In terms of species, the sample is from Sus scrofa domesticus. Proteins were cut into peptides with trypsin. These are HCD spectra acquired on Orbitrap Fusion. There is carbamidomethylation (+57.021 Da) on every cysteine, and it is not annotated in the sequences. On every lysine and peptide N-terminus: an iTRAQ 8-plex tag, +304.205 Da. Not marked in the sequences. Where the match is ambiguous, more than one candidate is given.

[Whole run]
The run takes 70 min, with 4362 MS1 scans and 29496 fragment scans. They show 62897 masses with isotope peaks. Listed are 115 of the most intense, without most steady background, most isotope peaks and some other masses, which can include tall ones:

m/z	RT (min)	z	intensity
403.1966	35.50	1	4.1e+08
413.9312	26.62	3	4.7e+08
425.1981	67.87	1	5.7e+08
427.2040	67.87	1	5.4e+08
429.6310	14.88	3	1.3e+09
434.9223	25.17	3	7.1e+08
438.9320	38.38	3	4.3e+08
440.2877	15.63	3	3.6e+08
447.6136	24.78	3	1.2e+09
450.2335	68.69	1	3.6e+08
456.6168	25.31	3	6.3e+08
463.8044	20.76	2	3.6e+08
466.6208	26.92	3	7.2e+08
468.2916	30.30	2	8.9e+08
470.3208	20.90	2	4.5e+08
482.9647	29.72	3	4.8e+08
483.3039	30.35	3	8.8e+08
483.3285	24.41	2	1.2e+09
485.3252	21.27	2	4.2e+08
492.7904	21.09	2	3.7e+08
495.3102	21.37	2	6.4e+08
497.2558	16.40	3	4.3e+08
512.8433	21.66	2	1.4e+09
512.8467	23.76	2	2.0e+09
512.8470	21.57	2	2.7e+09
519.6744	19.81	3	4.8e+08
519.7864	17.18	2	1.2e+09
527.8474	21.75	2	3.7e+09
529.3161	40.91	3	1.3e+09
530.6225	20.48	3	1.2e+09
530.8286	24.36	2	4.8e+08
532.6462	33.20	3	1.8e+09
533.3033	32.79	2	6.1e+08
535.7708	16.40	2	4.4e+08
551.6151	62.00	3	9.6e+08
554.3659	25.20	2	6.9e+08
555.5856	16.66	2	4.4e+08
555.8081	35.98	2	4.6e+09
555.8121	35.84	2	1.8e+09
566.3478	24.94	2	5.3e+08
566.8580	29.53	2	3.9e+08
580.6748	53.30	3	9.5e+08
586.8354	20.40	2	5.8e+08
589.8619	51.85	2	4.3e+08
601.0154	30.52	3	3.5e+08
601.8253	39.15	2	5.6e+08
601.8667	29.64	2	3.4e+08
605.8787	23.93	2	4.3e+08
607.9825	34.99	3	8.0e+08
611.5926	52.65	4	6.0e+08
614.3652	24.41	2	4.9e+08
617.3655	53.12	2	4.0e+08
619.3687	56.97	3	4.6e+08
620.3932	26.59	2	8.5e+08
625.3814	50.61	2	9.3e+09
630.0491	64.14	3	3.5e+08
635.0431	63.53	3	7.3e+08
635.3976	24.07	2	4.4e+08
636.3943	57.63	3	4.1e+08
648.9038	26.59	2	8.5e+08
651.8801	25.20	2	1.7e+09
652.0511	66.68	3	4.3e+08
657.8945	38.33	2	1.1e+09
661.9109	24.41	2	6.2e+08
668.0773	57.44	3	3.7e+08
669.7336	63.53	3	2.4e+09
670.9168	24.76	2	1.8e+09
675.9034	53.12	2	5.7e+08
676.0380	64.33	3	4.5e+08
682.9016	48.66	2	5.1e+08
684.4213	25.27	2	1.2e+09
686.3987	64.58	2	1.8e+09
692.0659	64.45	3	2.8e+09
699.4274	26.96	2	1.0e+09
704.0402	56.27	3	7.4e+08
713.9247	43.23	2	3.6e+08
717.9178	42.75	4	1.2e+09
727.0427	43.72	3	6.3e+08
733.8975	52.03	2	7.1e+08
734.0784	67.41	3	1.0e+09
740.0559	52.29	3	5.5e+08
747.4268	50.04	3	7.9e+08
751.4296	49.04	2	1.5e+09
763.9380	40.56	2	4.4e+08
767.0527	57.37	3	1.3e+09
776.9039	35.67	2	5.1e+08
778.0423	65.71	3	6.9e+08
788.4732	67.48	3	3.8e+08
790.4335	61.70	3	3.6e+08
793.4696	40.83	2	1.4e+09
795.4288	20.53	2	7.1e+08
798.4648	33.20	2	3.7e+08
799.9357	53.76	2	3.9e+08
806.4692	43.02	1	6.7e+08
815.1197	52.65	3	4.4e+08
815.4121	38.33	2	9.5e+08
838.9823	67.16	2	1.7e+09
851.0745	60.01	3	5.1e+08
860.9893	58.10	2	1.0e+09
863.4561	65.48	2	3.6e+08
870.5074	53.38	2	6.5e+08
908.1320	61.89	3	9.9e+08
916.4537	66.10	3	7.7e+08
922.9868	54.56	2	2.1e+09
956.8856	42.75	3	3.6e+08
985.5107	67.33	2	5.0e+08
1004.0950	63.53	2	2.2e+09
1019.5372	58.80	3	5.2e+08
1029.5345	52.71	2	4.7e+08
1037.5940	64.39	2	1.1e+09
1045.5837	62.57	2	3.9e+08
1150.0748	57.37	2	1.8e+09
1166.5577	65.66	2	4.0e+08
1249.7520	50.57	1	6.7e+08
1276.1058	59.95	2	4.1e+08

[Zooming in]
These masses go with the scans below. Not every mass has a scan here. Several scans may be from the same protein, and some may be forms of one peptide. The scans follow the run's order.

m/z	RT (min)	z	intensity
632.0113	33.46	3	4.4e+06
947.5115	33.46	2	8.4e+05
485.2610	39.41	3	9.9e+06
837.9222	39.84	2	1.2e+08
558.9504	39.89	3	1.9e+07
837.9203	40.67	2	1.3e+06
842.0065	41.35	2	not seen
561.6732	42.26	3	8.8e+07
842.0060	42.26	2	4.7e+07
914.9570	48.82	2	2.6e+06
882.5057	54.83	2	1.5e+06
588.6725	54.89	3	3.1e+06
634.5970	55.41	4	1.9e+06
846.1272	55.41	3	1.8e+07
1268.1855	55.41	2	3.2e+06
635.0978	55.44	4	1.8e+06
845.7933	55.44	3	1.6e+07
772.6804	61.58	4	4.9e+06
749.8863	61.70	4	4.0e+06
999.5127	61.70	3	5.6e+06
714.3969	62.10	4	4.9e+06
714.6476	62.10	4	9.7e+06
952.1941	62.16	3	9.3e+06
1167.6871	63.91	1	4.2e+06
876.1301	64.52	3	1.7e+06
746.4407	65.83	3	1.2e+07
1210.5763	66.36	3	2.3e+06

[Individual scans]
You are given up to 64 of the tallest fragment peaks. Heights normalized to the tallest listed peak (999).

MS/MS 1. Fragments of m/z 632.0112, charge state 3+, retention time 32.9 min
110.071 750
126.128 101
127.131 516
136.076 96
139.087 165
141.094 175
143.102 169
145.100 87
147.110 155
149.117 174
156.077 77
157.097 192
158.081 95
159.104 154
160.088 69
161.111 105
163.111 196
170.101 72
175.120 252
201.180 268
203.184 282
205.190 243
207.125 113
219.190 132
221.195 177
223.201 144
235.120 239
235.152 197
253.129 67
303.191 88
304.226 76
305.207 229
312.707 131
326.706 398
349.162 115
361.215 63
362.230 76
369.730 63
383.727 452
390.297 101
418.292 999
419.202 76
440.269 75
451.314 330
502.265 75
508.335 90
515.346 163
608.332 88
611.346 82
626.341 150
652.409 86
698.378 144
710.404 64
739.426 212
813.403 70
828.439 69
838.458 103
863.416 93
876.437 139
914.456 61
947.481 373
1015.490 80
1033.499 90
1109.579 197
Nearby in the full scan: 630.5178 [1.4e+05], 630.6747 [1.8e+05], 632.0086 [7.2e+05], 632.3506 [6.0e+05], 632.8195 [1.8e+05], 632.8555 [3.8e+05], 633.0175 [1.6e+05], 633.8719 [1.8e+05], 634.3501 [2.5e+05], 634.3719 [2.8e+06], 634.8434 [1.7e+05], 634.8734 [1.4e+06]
Peak annotations: 451.314 [y1 +K] | 611.346 [y2 +C] | 698.378 [y3 +S] | 813.403 [y4 +D] | 914.456 [y5 +T] | 1015.490 [y6 +T] | 418.292 [b1 +L] | 515.346 [b2 +P] | 652.409 [b3 +H] | 326.706 [b3++] | 383.727 [b4++ +N] | 440.269 [b5++ +L] | 390.297 [a1] | 626.341 [precursor-NH3+++] | 349.162 [PHN internal] | 110.071 [immonium H]
Candidate: LPHNLTTDSCK
Estimated confidence: firm

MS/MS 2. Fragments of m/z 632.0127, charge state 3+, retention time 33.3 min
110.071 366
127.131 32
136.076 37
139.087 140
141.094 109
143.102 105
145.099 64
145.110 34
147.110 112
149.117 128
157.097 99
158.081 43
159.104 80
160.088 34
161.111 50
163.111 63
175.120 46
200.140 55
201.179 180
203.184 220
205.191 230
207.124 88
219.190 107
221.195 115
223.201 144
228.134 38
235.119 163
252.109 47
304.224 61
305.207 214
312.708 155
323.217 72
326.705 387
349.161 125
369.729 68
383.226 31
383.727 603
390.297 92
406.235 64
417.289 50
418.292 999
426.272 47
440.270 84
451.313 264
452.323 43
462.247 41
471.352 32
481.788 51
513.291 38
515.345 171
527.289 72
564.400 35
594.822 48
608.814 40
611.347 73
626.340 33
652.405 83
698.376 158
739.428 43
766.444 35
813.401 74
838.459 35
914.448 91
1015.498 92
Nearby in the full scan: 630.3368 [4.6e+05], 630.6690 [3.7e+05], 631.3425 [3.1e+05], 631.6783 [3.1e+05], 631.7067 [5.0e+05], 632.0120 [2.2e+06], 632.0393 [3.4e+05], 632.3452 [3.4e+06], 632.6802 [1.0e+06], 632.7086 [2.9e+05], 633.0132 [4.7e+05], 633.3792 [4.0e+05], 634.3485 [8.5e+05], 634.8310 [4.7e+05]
Same precursor as scan 1 and at about the same time. Recurring here: that scan's b4++, b5++, y1, y2, y3, y4, y5 and y6.
Peak annotations: 451.313 [y1 +K] | 611.347 [y2 +C] | 698.376 [y3 +S] | 813.401 [y4 +D] | 914.448 [y5 +T] | 1015.498 [y6 +T] | 418.292 [b1 +L] | 515.345 [b2 +P] | 652.405 [b3 +H] | 326.705 [b3++] | 766.444 [b4 +N] | 383.727 [b4++] | 440.270 [b5++ +L] | 481.788 [b6-H2O++] | 390.297 [a1] | 626.340 [precursor-NH3+++] | 207.124 [PH-CO internal] | 228.134 [NL internal] | 235.119 [PH internal] | 252.109 [HN internal] | 349.161 [PHN internal] | 110.071 [immonium H]
Candidate: LPHNLTTDSCK
Estimated confidence: firm

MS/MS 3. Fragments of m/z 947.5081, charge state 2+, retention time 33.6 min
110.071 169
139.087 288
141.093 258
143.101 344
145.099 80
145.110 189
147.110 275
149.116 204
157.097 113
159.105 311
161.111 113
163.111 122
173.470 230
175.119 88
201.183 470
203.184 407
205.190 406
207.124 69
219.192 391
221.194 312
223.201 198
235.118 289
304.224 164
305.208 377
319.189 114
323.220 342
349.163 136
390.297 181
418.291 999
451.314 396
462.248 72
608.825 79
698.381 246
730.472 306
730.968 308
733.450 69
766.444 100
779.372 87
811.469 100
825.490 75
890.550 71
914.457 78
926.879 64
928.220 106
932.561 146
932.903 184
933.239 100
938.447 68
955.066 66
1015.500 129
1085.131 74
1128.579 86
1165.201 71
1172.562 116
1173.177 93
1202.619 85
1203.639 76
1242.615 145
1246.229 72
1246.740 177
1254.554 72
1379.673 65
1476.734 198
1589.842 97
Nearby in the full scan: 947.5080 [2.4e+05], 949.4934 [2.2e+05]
The same neutral mass as scan 1, at another charge. The peaks in common include that scan's b1, y1, y3, y5 and y6.
Peak annotations: 451.314 [y1 +K] | 698.381 [y3 +SC] | 914.457 [y5 +TD] | 1015.500 [y6 +T] | 1128.579 [y7 +L] | 1242.615 [y8 +N] | 1379.673 [y9 +H] | 1476.734 [y10 +P] | 418.291 [b1 +L] | 766.444 [b4 +PHN] | 390.297 [a1] | 110.071 [immonium H] | 305.208 [cleaved tag]
Candidate: LPHNLTTDSCK
Estimated confidence: firm

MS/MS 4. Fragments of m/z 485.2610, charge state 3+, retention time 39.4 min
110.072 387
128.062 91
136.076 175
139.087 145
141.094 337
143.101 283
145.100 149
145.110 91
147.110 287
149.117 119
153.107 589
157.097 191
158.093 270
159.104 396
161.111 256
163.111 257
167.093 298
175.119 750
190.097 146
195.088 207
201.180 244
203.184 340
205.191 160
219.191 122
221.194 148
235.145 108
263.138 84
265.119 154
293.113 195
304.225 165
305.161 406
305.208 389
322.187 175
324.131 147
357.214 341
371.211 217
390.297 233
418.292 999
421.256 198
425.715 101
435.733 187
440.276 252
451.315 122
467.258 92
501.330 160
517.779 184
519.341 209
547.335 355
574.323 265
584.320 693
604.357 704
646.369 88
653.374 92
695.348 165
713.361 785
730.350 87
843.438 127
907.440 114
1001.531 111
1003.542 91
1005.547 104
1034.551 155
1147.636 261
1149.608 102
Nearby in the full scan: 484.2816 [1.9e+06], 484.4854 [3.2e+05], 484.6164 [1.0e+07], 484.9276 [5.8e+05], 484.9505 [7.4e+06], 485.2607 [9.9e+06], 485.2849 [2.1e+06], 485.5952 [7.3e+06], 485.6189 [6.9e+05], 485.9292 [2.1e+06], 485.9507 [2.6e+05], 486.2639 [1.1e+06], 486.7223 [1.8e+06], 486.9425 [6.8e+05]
Peak annotations: 175.119 [y1 +R] | 322.187 [y2 +F] | 421.256 [y3 +V] | 584.320 [y4 +Y] | 713.361 [y5 +E] | 425.715 [y6++ +H] | 907.440 [y7 +G] | 418.292 [b1 +L] | 547.335 [b2 +E] | 604.357 [b3 +G] | 371.211 [b4++ +H] | 435.733 [b5++ +E] | 158.093 [y1-NH3] | 305.161 [y2-NH3] | 695.348 [y5-H2O] | 390.297 [a1] | 519.341 [a2] | 167.093 [GH-CO internal] | 195.088 [GH internal] | 235.145 [YV-CO internal] | 263.138 [YV internal] | 265.119 [EY-CO internal] | 293.113 [EY internal] | 324.131 [EGH internal] | 110.072 [immonium H] | 136.076 [immonium Y]
Candidate: LEGHEYVFR
Estimated confidence: firm

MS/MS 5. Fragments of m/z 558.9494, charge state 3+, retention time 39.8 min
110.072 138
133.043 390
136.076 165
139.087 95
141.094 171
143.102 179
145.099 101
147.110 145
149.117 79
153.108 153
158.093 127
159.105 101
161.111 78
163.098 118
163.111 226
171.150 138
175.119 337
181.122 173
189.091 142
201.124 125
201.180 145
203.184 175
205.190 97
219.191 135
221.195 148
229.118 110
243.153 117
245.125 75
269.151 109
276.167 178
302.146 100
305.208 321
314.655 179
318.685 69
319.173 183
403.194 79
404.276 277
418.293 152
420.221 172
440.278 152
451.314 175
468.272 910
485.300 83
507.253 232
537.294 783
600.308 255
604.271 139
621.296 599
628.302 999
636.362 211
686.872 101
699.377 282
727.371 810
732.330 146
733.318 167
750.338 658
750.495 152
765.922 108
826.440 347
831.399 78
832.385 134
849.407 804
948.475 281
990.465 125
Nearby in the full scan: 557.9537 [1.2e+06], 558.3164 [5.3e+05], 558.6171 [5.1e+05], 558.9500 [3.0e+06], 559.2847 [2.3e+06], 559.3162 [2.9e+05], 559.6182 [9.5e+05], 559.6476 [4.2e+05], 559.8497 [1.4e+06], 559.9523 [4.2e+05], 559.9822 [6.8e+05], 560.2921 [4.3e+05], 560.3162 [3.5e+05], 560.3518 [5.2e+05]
Peak annotations: 175.119 [y1 +R] | 319.173 [y3 +GS] | 420.221 [y4 +T] | 507.253 [y5 +S] | 621.296 [y6 +N] | 750.338 [y7 +E] | 849.407 [y8 +V] | 948.475 [y9 +V] | 468.272 [b1 +Y] | 628.302 [b2 +C] | 727.371 [b3 +V] | 826.440 [b4 +V] | 158.093 [y1-NH3] | 245.125 [y2-NH3] | 302.146 [y3-NH3] | 403.194 [y4-NH3] | 604.271 [y6-NH3] | 732.330 [y7-H2O] | 733.318 [y7-NH3] | 831.399 [y8-H2O] | 832.385 [y8-NH3] | 440.278 [a1] | 600.308 [a2] | 699.377 [a3] | 201.124 [VE-CO internal] | 229.118 [VE internal] | 133.043 [immonium C(cam)] | 136.076 [immonium Y]
Candidate: YCVVVENSTGSR
Estimated confidence: firm

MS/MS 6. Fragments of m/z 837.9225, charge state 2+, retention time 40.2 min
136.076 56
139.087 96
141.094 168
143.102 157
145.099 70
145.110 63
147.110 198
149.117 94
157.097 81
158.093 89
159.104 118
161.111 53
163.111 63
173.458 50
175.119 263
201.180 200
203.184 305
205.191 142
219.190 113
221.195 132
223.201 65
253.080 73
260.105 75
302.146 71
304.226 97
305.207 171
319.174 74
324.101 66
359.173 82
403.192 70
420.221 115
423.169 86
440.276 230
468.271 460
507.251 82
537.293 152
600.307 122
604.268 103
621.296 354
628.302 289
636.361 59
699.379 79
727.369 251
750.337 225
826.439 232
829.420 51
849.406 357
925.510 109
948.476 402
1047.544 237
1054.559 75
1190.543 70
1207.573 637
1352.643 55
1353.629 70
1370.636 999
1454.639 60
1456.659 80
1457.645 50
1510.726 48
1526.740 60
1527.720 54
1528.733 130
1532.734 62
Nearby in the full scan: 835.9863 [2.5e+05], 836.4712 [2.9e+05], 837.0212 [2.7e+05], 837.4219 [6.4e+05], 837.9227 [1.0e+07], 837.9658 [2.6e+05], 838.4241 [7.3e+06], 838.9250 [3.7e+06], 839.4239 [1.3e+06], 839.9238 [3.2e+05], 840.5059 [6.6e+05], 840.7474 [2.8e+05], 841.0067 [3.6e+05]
Same neutral mass as scan 5, at another charge and at about the same time. Shared peaks include scan 5's y1, y3, y4, y5, y6, y7, y8 and y9.
Peak annotations: 175.119 [y1 +R] | 319.174 [y3 +GS] | 420.221 [y4 +T] | 507.251 [y5 +S] | 621.296 [y6 +N] | 750.337 [y7 +E] | 849.406 [y8 +V] | 948.476 [y9 +V] | 1047.544 [y10 +V] | 1207.573 [y11 +C] | 468.271 [b1 +Y] | 628.302 [b2 +C] | 727.369 [b3 +V] | 826.439 [b4 +V] | 925.510 [b5 +V] | 1054.559 [b6 +E] | 158.093 [y1-NH3] | 302.146 [y3-NH3] | 403.192 [y4-NH3] | 604.268 [y6-NH3] | 1190.543 [y11-NH3] | 440.276 [a1] | 600.307 [a2] | 699.379 [a3] | 829.420 [precursor-NH3++] | 260.105 [CV internal] | 359.173 [CVV internal] | 136.076 [immonium Y]
Candidate: YCVVVENSTGSR
Estimated confidence: firm

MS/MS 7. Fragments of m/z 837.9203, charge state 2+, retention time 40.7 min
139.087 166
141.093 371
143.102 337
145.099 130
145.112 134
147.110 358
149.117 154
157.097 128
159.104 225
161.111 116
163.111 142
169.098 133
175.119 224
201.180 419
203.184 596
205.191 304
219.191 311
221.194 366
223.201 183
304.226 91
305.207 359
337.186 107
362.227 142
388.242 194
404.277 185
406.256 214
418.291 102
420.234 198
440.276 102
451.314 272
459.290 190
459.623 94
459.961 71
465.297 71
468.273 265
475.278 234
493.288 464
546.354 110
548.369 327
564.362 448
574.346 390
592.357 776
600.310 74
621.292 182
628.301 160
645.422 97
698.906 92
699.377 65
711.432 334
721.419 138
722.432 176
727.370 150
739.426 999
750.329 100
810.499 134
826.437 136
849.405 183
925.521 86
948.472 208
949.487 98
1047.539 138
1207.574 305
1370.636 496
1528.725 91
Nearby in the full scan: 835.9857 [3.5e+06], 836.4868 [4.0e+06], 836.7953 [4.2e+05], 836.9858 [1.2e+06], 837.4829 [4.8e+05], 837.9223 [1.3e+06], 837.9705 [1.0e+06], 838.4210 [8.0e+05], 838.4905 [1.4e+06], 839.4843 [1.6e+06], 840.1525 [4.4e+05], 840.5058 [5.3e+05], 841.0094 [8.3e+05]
The same neutral mass as scan 5, at another charge. The peaks in common include scan 5's b2, b3, b4, y1, y6, y7, y8 and y9.
Peak annotations: 175.119 [y1 +R] | 621.292 [y6] | 750.329 [y7 +E] | 849.405 [y8 +V] | 948.472 [y9 +V] | 1047.539 [y10 +V] | 1207.574 [y11 +C] | 468.273 [b1 +Y] | 628.301 [b2 +C] | 727.370 [b3 +V] | 826.437 [b4 +V] | 925.521 [b5 +V] | 440.276 [a1] | 600.310 [a2] | 699.377 [a3]
Candidate: YCVVVENSTGSR
Estimated confidence: firm

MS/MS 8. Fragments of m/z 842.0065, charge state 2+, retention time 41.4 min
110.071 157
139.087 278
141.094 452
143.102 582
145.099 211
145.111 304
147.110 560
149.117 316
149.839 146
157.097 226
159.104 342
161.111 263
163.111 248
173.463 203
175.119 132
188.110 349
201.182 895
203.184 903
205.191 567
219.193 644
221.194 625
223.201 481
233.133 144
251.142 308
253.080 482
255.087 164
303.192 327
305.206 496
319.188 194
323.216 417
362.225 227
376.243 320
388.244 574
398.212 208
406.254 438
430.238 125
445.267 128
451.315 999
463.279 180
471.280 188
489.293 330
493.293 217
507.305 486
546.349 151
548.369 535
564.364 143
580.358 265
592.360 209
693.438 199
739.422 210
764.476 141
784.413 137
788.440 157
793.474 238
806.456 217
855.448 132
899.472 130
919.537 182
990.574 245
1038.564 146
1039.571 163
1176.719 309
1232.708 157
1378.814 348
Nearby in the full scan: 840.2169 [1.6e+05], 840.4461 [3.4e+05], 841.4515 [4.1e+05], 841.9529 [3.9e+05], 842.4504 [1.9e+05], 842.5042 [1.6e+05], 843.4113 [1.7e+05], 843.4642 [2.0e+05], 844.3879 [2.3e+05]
Peak annotations: 451.315 [y1 +K] | 580.358 [y2 +E] | 693.438 [y3 +L] | 764.476 [y4 +A] | 1176.719 [y8] | 406.254 [b1 +T] | 507.305 [b2 +T] | 806.456 [b5 +PTT] | 919.537 [b6 +L] | 990.574 [b7 +A] | 1232.708 [b9 +LE] | 489.293 [b2-H2O] | 788.440 [b5-H2O]
Candidate: TTPTTLALEK
Estimated confidence: firm

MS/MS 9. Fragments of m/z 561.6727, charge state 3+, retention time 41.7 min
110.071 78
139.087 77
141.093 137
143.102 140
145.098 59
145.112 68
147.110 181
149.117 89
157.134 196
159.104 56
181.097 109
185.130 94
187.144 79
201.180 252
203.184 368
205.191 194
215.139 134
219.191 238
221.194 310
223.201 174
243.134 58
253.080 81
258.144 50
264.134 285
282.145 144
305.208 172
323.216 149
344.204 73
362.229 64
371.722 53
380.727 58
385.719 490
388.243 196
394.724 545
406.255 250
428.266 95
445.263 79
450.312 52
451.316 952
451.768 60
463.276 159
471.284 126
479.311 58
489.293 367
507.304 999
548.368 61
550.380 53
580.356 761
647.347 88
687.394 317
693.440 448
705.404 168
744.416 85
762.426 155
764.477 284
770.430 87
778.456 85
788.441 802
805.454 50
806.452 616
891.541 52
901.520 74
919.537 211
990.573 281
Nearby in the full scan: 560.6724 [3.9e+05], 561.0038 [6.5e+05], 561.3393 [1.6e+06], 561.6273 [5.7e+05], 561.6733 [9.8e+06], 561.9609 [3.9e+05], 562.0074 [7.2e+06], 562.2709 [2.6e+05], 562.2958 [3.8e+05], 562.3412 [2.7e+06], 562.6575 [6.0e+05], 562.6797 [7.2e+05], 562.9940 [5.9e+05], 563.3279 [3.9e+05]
The same neutral mass as scan 8, in a different charge state and at about the same time. Shared peaks include scan 8's b2, b5, b6, b7, y1, y2, y3 and y4.
Peak annotations: 451.316 [y1 +K] | 580.356 [y2 +E] | 693.440 [y3 +L] | 764.477 [y4 +A] | 406.255 [b1 +T] | 507.304 [b2 +T] | 705.404 [b4 +PT] | 806.452 [b5 +T] | 919.537 [b6 +L] | 990.573 [b7 +A] | 489.293 [b2-H2O] | 687.394 [b4-H2O] | 788.441 [b5-H2O] | 901.520 [b6-H2O] | 479.311 [a2] | 778.456 [a5] | 891.541 [a6] | 187.144 [TL-CO internal] | 215.139 [TL internal] | 243.134 [LE internal]
Candidate: TTPTTLALEK
Estimated confidence: firm

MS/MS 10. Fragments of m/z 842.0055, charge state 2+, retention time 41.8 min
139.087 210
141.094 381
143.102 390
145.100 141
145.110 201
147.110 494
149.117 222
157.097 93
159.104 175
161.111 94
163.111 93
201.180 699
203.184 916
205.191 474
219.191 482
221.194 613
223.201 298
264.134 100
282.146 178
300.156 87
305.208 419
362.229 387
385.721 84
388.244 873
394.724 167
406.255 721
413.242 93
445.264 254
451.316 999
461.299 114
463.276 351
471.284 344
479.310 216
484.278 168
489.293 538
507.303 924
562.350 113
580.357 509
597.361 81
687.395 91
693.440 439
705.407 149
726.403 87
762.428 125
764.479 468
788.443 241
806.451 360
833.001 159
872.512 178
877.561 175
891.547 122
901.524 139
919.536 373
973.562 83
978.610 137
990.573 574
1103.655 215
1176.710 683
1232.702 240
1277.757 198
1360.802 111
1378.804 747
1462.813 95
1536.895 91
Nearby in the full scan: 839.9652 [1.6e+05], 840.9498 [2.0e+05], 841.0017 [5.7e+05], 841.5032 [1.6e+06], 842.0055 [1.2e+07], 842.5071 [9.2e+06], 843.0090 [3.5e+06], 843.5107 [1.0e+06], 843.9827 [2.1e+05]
The same neutral mass as scan 9, in a different charge state and at about the same time. Shared peaks include that scan's b4, b5, b6, b7, y1, y2, y3 and y4.
Peak annotations: 451.316 [y1 +K] | 580.357 [y2 +E] | 693.440 [y3 +L] | 764.479 [y4 +A] | 877.561 [y5 +L] | 978.610 [y6 +T] | 1176.710 [y8 +PT] | 1277.757 [y9 +T] | 406.255 [b1 +T] | 507.303 [b2 +T] | 705.407 [b4 +PT] | 806.451 [b5 +T] | 919.536 [b6 +L] | 990.573 [b7 +A] | 1103.655 [b8 +L] | 1232.702 [b9 +E] | 562.350 [y2-H2O] | 489.293 [b2-H2O] | 687.395 [b4-H2O] | 788.443 [b5-H2O] | 901.524 [b6-H2O] | 479.310 [a2] | 833.001 [precursor-H2O++] | 282.146 [TPT-H2O internal] | 300.156 [TPT internal] | 597.361 [PTTLAL internal]
Candidate: TTPTTLALEK
Estimated confidence: firm

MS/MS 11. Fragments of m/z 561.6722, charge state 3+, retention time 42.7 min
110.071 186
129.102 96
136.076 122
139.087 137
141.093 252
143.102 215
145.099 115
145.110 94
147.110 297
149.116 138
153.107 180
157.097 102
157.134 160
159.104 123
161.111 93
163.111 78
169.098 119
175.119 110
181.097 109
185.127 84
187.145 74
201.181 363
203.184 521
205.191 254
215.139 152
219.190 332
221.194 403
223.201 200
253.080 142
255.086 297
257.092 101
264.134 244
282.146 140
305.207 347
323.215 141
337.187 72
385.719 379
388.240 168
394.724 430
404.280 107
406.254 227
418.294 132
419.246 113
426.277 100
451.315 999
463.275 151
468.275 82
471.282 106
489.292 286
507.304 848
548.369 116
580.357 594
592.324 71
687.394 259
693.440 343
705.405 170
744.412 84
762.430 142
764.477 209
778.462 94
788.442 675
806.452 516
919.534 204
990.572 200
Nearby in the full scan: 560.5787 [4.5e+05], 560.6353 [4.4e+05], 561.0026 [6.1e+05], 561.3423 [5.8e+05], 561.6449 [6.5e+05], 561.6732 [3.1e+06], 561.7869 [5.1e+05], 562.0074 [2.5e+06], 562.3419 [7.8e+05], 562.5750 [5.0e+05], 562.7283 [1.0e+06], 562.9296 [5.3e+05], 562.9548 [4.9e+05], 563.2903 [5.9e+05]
Same precursor as scan 9. The peaks in common include scan 9's b4, b5, b6, b7, y1, y2, y3 and y4.
Peak annotations: 451.315 [y1 +K] | 580.357 [y2 +E] | 693.440 [y3 +L] | 764.477 [y4 +A] | 406.254 [b1 +T] | 507.304 [b2 +T] | 705.405 [b4 +PT] | 806.452 [b5 +T] | 919.534 [b6 +L] | 990.572 [b7 +A] | 489.292 [b2-H2O] | 687.394 [b4-H2O] | 788.442 [b5-H2O]
Candidate: TTPTTLALEK
Estimated confidence: firm

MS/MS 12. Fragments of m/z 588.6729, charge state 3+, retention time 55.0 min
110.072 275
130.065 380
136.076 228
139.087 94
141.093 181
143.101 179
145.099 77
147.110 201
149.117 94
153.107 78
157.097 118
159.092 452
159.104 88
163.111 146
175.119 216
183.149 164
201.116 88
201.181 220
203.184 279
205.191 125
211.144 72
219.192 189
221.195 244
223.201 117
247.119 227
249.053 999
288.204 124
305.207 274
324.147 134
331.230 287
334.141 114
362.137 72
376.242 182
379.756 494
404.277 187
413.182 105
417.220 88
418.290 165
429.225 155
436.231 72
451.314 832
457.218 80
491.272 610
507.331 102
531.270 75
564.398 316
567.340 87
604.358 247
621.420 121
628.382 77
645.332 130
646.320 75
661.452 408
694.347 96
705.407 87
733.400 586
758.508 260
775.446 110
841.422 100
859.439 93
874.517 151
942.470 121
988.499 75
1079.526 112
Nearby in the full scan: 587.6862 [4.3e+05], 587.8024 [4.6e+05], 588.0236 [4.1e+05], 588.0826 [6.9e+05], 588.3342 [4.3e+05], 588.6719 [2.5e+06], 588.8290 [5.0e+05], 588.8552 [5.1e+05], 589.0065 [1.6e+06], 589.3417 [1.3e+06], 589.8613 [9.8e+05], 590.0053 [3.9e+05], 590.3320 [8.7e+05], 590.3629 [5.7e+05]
Peak annotations: 451.314 [y1 +K] | 564.398 [y2 +L] | 661.452 [y3 +P] | 331.230 [y3++] | 758.508 [y4 +P] | 379.756 [y4++] | 491.272 [b2 +AD] | 604.358 [b3 +L] | 733.400 [b4 +E] | 988.499 [b6-H2O] | 705.407 [a4] | 159.092 [immonium W]
Candidate: ADLEWSPPLK
Estimated confidence: firm

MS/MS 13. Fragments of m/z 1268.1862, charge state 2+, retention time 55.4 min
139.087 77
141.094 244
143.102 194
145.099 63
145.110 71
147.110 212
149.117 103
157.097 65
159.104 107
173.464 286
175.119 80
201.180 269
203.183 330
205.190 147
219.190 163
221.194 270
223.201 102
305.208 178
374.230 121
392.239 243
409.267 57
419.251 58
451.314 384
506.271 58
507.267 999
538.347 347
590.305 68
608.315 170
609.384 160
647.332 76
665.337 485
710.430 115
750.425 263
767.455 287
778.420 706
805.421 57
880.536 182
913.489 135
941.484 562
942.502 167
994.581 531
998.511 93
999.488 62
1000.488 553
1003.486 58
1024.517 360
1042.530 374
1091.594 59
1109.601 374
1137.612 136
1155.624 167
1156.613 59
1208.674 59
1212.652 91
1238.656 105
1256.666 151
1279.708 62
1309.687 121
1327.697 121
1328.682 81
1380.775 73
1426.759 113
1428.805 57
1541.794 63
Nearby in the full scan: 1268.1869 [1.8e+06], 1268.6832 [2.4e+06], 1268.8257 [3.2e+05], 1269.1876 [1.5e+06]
Peak annotations: 451.314 [y1 +K] | 538.347 [y2 +S] | 609.384 [y3 +A] | 710.430 [y4 +T] | 767.455 [y5 +G] | 880.536 [y6 +L] | 994.581 [y7 +N] | 1109.601 [y8 +N(+0.98)] | 1208.674 [y9 +V] | 1279.708 [y10 +A] | 392.239 [b1 +S] | 507.267 [b2 +D] | 608.315 [b3 +T] | 665.337 [b4 +G] | 778.420 [b5 +L] | 941.484 [b6 +Y] | 1042.530 [b7 +T] | 1155.624 [b8 +I] | 1256.666 [b9 +T] | 1327.697 [b10 +A] | 1426.759 [b11 +V] | 1541.794 [b12 +N(+0.98)] | 750.425 [y5-NH3] | 1091.594 [y8-H2O] | 590.305 [b3-H2O] | 647.332 [b4-H2O] | 1024.517 [b7-H2O] | 1137.612 [b8-H2O] | 1238.656 [b9-H2O] | 1309.687 [b10-H2O] | 913.489 [a6]
Candidate: SDTGLYTITAVN(+0.98)NLGTASK
Estimated confidence: firm

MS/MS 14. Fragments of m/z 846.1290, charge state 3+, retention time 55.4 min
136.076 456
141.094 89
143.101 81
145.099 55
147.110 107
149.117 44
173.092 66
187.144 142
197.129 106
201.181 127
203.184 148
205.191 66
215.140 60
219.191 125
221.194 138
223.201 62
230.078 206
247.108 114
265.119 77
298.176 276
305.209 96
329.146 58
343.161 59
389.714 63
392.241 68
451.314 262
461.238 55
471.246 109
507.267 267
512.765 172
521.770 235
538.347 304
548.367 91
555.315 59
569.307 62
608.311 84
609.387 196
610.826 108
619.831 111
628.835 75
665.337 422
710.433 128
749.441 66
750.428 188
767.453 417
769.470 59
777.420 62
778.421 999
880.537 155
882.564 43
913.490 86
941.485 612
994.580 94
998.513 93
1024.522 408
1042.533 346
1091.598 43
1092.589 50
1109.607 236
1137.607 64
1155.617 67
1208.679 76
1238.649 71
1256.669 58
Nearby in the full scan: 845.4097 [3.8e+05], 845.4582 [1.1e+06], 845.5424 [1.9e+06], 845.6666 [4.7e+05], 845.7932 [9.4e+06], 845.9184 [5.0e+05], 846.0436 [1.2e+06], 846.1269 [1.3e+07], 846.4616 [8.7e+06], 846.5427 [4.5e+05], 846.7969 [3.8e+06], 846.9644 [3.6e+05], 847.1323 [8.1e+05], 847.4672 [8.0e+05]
Peak annotations: 451.314 [y1 +K] | 538.347 [y2 +S] | 609.387 [y3 +A] | 710.433 [y4 +T] | 767.453 [y5 +G] | 880.537 [y6 +L] | 994.580 [y7 +N] | 1109.607 [y8 +N(+0.98)] | 1208.679 [y9 +V] | 392.241 [b1 +S] | 507.267 [b2 +D] | 608.311 [b3 +T] | 665.337 [b4 +G] | 778.421 [b5 +L] | 941.485 [b6 +Y] | 1042.533 [b7 +T] | 1155.617 [b8 +I] | 1256.669 [b9 +T] | 749.441 [y5-H2O] | 750.428 [y5-NH3] | 1091.598 [y8-H2O] | 1092.589 [y8-NH3] | 1024.522 [b7-H2O] | 1137.607 [b8-H2O] | 1238.649 [b9-H2O] | 913.490 [a6] | 173.092 [TA internal] | 187.144 [TI-CO internal] | 197.129 [TI-H2O internal] | 215.140 [TI internal] | 230.078 [N(+0.98)N internal] | 247.108 [YT-H2O internal] | 265.119 [YT internal] | 329.146 [VN(+0.98)N internal] | 343.161 [N(+0.98)NL internal] | 136.076 [immonium Y]
Candidate: SDTGLYTITAVN(+0.98)NLGTASK as its M+1 isotope
Estimated confidence: good
Other possibilities: SDTGLYTITAVNN(+0.98)LGTASK as its M+1 isotope - speculative

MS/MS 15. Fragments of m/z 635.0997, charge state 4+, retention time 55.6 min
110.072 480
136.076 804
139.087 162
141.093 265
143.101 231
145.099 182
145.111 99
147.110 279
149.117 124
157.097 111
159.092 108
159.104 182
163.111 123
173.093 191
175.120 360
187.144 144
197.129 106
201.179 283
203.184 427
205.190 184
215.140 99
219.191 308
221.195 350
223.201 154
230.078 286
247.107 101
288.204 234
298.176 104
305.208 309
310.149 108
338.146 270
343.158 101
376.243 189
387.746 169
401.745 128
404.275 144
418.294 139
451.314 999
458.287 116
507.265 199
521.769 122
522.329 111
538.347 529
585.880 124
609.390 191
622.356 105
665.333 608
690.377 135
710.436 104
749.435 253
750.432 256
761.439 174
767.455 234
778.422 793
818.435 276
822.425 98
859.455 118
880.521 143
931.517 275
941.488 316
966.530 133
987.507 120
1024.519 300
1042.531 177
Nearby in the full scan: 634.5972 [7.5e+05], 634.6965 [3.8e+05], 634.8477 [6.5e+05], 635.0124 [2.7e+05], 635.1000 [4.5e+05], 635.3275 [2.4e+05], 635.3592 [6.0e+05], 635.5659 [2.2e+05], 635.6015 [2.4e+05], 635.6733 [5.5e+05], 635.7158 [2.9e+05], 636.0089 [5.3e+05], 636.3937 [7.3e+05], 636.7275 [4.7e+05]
Peak annotations: 451.314 [y1 +K] | 538.347 [y2 +S] | 609.390 [y3 +A] | 710.436 [y4 +T] | 767.455 [y5 +G] | 507.265 [b2 +SD] | 665.333 [b4 +TG] | 778.422 [b5 +L] | 941.488 [b6 +Y] | 1042.531 [b7 +T] | 749.435 [y5-H2O] | 750.432 [y5-NH3] | 1024.519 [b7-H2O] | 343.158 [N(+0.98)NL internal] | 136.076 [immonium Y]
Candidate: SDTGLYTITAVN(+0.98)NLGTASK as its M+2 isotope
Estimated confidence: speculative
Other possibilities: SDTGLYTITAVNN(+0.98)LGTASK as its M+2 isotope - speculative; SDTGLYTITAVNNLGTASK as its M+3 isotope - speculative
The 1 Da shift has two readings: isotope or deamidation.

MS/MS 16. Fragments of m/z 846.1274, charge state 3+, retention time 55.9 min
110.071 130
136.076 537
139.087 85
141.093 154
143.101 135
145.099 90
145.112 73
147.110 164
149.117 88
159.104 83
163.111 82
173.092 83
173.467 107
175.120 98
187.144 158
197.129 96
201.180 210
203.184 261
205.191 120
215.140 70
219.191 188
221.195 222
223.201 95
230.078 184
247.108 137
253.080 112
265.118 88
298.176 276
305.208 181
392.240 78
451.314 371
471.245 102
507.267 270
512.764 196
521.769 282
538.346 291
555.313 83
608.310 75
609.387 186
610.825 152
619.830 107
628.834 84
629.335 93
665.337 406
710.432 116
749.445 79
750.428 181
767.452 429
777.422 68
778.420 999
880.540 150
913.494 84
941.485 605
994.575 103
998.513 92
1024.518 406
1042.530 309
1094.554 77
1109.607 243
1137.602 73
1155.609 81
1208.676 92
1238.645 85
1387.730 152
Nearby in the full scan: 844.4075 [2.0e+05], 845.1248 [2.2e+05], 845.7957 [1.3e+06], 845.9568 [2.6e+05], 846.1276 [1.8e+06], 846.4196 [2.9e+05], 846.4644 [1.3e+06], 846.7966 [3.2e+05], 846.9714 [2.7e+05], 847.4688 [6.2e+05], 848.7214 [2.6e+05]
Peak annotations: 451.314 [y1 +K] | 538.346 [y2 +S] | 609.387 [y3 +A] | 710.432 [y4 +T] | 767.452 [y5 +G] | 880.540 [y6 +L] | 994.575 [y7 +N] | 1109.607 [y8 +N(+0.98)] | 555.313 [y8++] | 1208.676 [y9 +V] | 392.240 [b1 +S] | 507.267 [b2 +D] | 608.310 [b3 +T] | 665.337 [b4 +G] | 778.420 [b5 +L] | 941.485 [b6 +Y] | 1042.530 [b7 +T] | 1155.609 [b8 +I] | 749.445 [y5-H2O] | 750.428 [y5-NH3] | 1024.518 [b7-H2O] | 1137.602 [b8-H2O] | 1238.645 [b9-H2O] | 913.494 [a6] | 173.092 [TA internal] | 187.144 [TI-CO internal] | 197.129 [TI-H2O internal] | 215.140 [TI internal] | 230.078 [N(+0.98)N internal] | 247.108 [YT-H2O internal] | 265.118 [YT internal] | 136.076 [immonium Y] | 305.208 [cleaved tag]
Candidate: SDTGLYTITAVN(+0.98)NLGTASK as its M+1 isotope
Estimated confidence: good
Other possibilities: SDTGLYTITAVNN(+0.98)LGTASK as its M+1 isotope - speculative

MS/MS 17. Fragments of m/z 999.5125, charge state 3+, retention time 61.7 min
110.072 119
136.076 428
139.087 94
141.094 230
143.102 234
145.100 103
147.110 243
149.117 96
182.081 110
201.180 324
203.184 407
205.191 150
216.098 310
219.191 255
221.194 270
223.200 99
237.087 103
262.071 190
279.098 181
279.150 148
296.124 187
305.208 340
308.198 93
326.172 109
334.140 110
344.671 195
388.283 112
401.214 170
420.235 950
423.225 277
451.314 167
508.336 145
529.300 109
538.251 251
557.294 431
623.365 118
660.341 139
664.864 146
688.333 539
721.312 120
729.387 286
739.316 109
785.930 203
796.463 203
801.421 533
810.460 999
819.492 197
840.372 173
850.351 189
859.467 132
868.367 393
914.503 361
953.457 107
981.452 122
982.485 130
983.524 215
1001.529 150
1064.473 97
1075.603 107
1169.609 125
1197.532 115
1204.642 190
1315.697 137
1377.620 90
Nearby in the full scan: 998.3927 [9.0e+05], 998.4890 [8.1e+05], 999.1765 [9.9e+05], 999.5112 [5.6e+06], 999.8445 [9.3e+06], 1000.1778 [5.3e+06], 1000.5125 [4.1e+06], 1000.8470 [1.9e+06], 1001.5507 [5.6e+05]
Peak annotations: 182.081 [y1 +Y] | 296.124 [y2 +N] | 840.372 [y8] | 1377.620 [y13] | 420.235 [b1 +D] | 557.294 [b2 +H] | 279.150 [b2++] | 688.333 [b3 +M] | 344.671 [b3++] | 801.421 [b4 +I] | 401.214 [b4++] | 914.503 [b5 +I] | 1001.529 [b6 +S] | 810.460 [b8++ +WK] | 279.098 [y2-NH3] | 983.524 [b6-H2O] | 1169.609 [b7-H2O] | 529.300 [a2] | 660.341 [a3] | 216.098 [TN internal] | 308.198 [PPL internal] | 326.172 [PLD internal] | 423.225 [PPLD internal] | 538.251 [PPLDD internal] | 110.072 [immonium H] | 136.076 [immonium Y]
Candidate: DHMIISWKPPLDDGGSEITNY
Estimated confidence: firm

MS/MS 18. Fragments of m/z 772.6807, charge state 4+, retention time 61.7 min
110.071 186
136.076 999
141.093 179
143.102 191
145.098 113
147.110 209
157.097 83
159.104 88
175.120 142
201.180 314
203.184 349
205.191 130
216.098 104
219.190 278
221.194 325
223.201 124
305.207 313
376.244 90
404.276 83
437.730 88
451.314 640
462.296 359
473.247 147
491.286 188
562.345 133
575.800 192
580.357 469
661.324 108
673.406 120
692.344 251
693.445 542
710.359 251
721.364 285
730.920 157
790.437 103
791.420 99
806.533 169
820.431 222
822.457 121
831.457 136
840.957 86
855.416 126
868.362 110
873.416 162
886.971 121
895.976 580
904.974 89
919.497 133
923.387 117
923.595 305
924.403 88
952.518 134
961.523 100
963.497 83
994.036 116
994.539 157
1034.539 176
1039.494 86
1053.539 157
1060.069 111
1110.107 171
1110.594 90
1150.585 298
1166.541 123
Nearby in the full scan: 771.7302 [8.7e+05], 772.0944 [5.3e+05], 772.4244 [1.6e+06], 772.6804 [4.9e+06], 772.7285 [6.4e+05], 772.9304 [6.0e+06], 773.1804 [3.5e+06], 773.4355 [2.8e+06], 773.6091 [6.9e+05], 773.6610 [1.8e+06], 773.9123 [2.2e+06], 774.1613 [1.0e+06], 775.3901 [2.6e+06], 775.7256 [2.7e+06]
Peak annotations: 451.314 [y1 +K] | 580.357 [y2 +E] | 693.445 [y3 +I] | 806.533 [y4 +I] | 1034.539 [y16++] | 491.286 [b1 +W] | 923.595 [b2 +K] | 462.296 [b2++] | 673.406 [b6++] | 730.920 [b7++ +D] | 831.457 [b10++ +GGS] | 895.976 [b11++ +E] | 952.518 [b12++ +I] | 1060.069 [b14++ +TN] | 562.345 [y2-H2O] | 822.457 [b10-H2O++] | 886.971 [b11-H2O++] | 994.036 [b13-H2O++] | 994.539 [b13-NH3++] | 216.098 [TN internal] | 136.076 [immonium Y]
Candidate: WKPPLDDGGSEITNYIIEK
Estimated confidence: firm

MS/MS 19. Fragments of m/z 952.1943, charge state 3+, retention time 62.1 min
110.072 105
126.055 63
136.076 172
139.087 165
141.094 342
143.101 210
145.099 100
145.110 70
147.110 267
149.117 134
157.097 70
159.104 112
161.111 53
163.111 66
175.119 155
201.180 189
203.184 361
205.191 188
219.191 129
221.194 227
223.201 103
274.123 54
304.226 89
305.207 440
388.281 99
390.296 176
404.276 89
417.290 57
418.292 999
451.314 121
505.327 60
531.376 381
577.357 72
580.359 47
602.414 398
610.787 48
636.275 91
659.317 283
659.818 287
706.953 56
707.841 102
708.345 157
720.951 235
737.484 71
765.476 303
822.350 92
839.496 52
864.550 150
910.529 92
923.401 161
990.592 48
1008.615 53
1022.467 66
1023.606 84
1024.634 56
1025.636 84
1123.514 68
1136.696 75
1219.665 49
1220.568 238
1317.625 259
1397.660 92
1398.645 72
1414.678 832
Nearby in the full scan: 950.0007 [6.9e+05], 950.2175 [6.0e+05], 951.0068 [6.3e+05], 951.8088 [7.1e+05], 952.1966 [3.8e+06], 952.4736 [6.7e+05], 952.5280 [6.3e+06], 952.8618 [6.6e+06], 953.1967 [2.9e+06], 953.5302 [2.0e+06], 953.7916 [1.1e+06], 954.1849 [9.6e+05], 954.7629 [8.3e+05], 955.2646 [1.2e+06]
Peak annotations: 175.119 [y1 +R] | 636.275 [y5] | 822.350 [y6 +W] | 923.401 [y7 +T] | 1022.467 [y8 +V] | 1123.514 [y9 +T] | 1220.568 [y10 +P] | 610.787 [y10++] | 1317.625 [y11 +P] | 659.317 [y11++] | 1414.678 [y12 +P] | 707.841 [y12++] | 418.292 [b1 +I] | 531.376 [b2 +I] | 602.414 [b3 +A] | 765.476 [b4 +Y] | 864.550 [b5 +V] | 1008.615 [b7 +SG] | 720.951 [b8++ +K] | 1397.660 [y12-NH3] | 990.592 [b7-H2O] | 390.296 [a1] | 737.484 [a4] | 577.357 [SGK internal] | 136.076 [immonium Y] | 659.818 [y11++ iso1] | 708.345 [y12++ iso1]
Candidate: IIAYVSGKPPPTVTWSMNER
Estimated confidence: firm

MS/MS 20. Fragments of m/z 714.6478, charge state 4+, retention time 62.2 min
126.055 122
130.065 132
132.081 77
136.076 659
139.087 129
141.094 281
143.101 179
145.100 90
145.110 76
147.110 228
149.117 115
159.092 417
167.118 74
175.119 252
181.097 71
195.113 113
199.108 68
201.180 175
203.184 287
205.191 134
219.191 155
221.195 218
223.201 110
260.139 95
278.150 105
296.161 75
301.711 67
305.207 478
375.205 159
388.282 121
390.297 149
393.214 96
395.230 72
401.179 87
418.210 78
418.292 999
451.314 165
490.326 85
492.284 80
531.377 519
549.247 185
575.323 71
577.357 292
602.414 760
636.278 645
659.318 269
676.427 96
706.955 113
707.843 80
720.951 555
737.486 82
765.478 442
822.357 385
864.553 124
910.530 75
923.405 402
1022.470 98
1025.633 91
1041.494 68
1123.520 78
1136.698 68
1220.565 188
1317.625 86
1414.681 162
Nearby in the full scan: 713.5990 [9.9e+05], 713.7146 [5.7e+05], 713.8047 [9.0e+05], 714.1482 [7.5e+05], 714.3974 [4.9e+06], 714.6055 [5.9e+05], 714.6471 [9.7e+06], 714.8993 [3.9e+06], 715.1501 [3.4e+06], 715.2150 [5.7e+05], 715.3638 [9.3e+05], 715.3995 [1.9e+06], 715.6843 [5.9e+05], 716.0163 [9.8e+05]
Peak annotations: 175.119 [y1 +R] | 418.210 [y3 +NE] | 549.247 [y4 +M] | 636.278 [y5 +S] | 822.357 [y6 +W] | 923.405 [y7 +T] | 1022.470 [y8 +V] | 1123.520 [y9 +T] | 1220.565 [y10 +P] | 1317.625 [y11 +P] | 659.318 [y11++] | 1414.681 [y12 +P] | 707.843 [y12++] | 418.292 [b1 +I] | 531.377 [b2 +I] | 602.414 [b3 +A] | 765.478 [b4 +Y] | 864.553 [b5 +V] | 720.951 [b8++ +SGK] | 401.179 [y3-NH3] | 390.297 [a1] | 737.486 [a4] | 167.118 [PP-CO internal] | 181.097 [PT-H2O internal] | 195.113 [PP internal] | 199.108 [PT internal] | 278.150 [PPT-H2O internal] | 296.161 [PPT internal] | 393.214 [PPPT internal] | 395.230 [PPTV internal] | 490.326 [GK internal] | 492.284 [PPPTV internal] | 676.427 [VSGK internal] | 136.076 [immonium Y] | 159.092 [immonium W]
Candidate: IIAYVSGKPPPTVTWSMNER as its M+1 isotope
Estimated confidence: firm

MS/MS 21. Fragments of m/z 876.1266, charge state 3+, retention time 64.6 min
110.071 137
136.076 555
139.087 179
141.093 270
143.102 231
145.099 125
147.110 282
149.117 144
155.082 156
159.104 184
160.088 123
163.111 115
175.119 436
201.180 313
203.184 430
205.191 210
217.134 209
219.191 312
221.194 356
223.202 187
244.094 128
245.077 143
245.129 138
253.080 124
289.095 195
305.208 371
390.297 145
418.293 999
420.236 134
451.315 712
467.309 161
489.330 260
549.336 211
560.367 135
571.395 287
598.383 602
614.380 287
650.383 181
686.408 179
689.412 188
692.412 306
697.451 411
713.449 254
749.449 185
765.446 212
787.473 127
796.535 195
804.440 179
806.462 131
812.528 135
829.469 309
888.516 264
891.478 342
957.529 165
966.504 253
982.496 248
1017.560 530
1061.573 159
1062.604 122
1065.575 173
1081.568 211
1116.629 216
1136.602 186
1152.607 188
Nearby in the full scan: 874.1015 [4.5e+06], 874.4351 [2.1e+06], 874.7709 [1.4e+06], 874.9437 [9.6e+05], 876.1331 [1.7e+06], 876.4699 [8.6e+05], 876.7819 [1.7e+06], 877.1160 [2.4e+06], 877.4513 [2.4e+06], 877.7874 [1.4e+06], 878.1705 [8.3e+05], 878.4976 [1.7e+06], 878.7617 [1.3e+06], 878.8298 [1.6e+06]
Peak annotations: 175.119 [y1 +R] | 571.395 [y5] | 686.408 [y6 +D] | 787.473 [y7 +T] | 888.516 [y8 +T] | 1017.560 [y9 +E] | 1116.629 [y10 +V] | 418.293 [b1 +I] | 489.330 [b2 +A] | 560.367 [b3 +A] | 689.412 [b4 +E] | 804.440 [b5 +N(+0.98)] | 891.478 [b6 +S] | 1061.573 [b8 +IG] | 390.297 [a1]
Candidate: IAAEN(+0.98)SIGM(+15.99)GPFVETTDALVIR as its M+1 isotope
Estimated confidence: good

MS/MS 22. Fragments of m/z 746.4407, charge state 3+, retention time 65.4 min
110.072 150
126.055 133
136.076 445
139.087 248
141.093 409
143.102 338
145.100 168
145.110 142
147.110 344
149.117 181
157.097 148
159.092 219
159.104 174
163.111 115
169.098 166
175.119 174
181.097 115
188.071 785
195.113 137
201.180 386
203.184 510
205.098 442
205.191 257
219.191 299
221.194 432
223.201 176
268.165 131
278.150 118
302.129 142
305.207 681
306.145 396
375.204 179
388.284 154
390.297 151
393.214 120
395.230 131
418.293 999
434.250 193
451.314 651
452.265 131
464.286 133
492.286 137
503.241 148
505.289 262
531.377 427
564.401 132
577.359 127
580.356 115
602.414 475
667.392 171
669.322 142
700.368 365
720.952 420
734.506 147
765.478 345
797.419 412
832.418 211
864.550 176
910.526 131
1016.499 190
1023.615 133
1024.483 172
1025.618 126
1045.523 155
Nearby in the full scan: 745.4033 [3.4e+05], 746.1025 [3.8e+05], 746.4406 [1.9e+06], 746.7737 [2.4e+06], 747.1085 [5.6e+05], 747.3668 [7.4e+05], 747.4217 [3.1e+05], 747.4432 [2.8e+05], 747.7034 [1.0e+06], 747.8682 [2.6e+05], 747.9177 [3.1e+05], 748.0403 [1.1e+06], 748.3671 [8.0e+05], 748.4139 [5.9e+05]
Relative to scan 19, this peptide measures about 617.26 Da lighter. Recurring here: that scan's b1, b2, b3, b4, b5 and b8++. Moved by the same mass: that scan's y7 to 306.145 (y2 here), y11 to 700.368 (y6 here), y12 to 797.419 (y7 here).
Peak annotations: 205.098 [y1 +W] | 306.145 [y2 +T] | 700.368 [y6] | 797.419 [y7 +P] | 910.526 [y14++] | 418.293 [b1 +I] | 531.377 [b2 +I] | 602.414 [b3 +A] | 765.478 [b4 +Y] | 864.550 [b5 +V] | 720.952 [b8++ +SGK] | 390.297 [a1] | 393.214 [PPPT internal] | 395.230 [PPTV internal] | 577.359 [SGK internal] | 136.076 [immonium Y] | 159.092 [immonium W]
Candidate: IIAYVSGKPPPTVTW
Estimated confidence: firm

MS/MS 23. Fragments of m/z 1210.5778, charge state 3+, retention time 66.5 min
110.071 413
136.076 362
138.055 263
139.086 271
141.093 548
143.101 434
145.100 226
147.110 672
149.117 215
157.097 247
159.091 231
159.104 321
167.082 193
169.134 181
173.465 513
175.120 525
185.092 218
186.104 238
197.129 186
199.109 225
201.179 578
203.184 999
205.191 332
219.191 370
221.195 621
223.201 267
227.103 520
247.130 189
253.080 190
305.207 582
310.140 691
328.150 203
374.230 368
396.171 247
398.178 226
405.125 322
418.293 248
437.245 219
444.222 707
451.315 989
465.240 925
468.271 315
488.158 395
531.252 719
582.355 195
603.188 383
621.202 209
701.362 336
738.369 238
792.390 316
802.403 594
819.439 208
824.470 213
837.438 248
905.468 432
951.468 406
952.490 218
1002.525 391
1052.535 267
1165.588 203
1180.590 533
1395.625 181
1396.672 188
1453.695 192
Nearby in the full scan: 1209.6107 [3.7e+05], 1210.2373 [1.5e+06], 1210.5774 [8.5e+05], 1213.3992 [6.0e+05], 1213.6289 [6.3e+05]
Peak annotations: 451.315 [y1 +K] | 582.355 [y2 +M] | 824.470 [y4 +LE] | 738.369 [b4] | 837.438 [b5 +V] | 951.468 [b6 +N] | 1395.625 [b9 +WEE] | 819.439 [b5-H2O] | 136.076 [immonium Y] | 159.091 [immonium W] | 305.207 [cleaved tag]
Candidate: NSMTVNWEEPEYDGGSPVTGYWLEMK as its M+2 isotope
Estimated confidence: tentative

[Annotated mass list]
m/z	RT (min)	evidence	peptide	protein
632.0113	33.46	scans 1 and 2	LPHNLTTDSCK	Titin (A0A480SN35)
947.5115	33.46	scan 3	LPHNLTTDSCK	Titin (A0A480SN35)
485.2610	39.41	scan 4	LEGHEYVFR	Titin (A0A480SN35)
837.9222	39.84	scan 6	YCVVVENSTGSR	Titin (A0A480SN35)
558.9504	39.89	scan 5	YCVVVENSTGSR	Titin (A0A480SN35)
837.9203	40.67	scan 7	YCVVVENSTGSR	Titin (A0A480SN35)
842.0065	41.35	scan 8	TTPTTLALEK	Titin (A0A480SN35)
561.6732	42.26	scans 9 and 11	TTPTTLALEK	Titin (A0A480SN35)
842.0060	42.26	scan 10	TTPTTLALEK	Titin (A0A480SN35)
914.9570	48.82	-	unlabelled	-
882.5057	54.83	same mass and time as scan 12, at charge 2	ADLEWSPPLK	Titin (A0A480SN35)
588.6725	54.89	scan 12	ADLEWSPPLK	Titin (A0A480SN35)
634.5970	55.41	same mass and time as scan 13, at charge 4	SDTGLYTITAVN(+0.98)NLGTASK	Titin (A0A480SN35)
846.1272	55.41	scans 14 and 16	SDTGLYTITAVN(+0.98)NLGTASK as its M+1 isotope	Titin (A0A480SN35)
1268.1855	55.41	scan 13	SDTGLYTITAVN(+0.98)NLGTASK	Titin (A0A480SN35)
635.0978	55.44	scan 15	SDTGLYTITAVN(+0.98)NLGTASK as its M+2 isotope (uncertain)	Titin (A0A480SN35)
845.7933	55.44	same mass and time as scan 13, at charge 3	SDTGLYTITAVN(+0.98)NLGTASK	Titin (A0A480SN35)
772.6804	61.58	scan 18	WKPPLDDGGSEITNYIIEK	Titin (A0A480SN35)
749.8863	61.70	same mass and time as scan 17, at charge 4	DHMIISWKPPLDDGGSEITNY	Titin (A0A480SN35)
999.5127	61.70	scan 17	DHMIISWKPPLDDGGSEITNY	Titin (A0A480SN35)
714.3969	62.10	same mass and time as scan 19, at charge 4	IIAYVSGKPPPTVTWSMNER	Titin (A0A480SN35)
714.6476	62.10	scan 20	IIAYVSGKPPPTVTWSMNER as its M+1 isotope	Titin (A0A480SN35)
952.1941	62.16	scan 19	IIAYVSGKPPPTVTWSMNER	Titin (A0A480SN35)
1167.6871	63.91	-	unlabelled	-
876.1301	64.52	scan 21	IAAEN(+0.98)SIGM(+15.99)GPFVETTDALVIR as its M+1 isotope	Titin (A0A480SN35)
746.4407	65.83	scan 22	IIAYVSGKPPPTVTW	Titin (A0A480SN35)
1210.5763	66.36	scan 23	NSMTVNWEEPEYDGGSPVTGYWLEMK as its M+2 isotope (uncertain)	Titin (A0A480SN35), if the peptide is right

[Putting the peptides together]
- Scans 1, 2, 3, 4, 5, 6, 7, 8, 9, 10, 11, 12, 13, 14, 15, 16, 17, 18, 19, 20, 21 and 22: 11 peptides of Titin (A0A480SN35). These scans cover residues 10964-10982, 11057-11065, 11212-11221, 11319-11338, 11399-11409, 11465-11486, 11644-11653, 11664-11675 and 11702-11726 of its 28113 residues. Scan 23 may belong here too.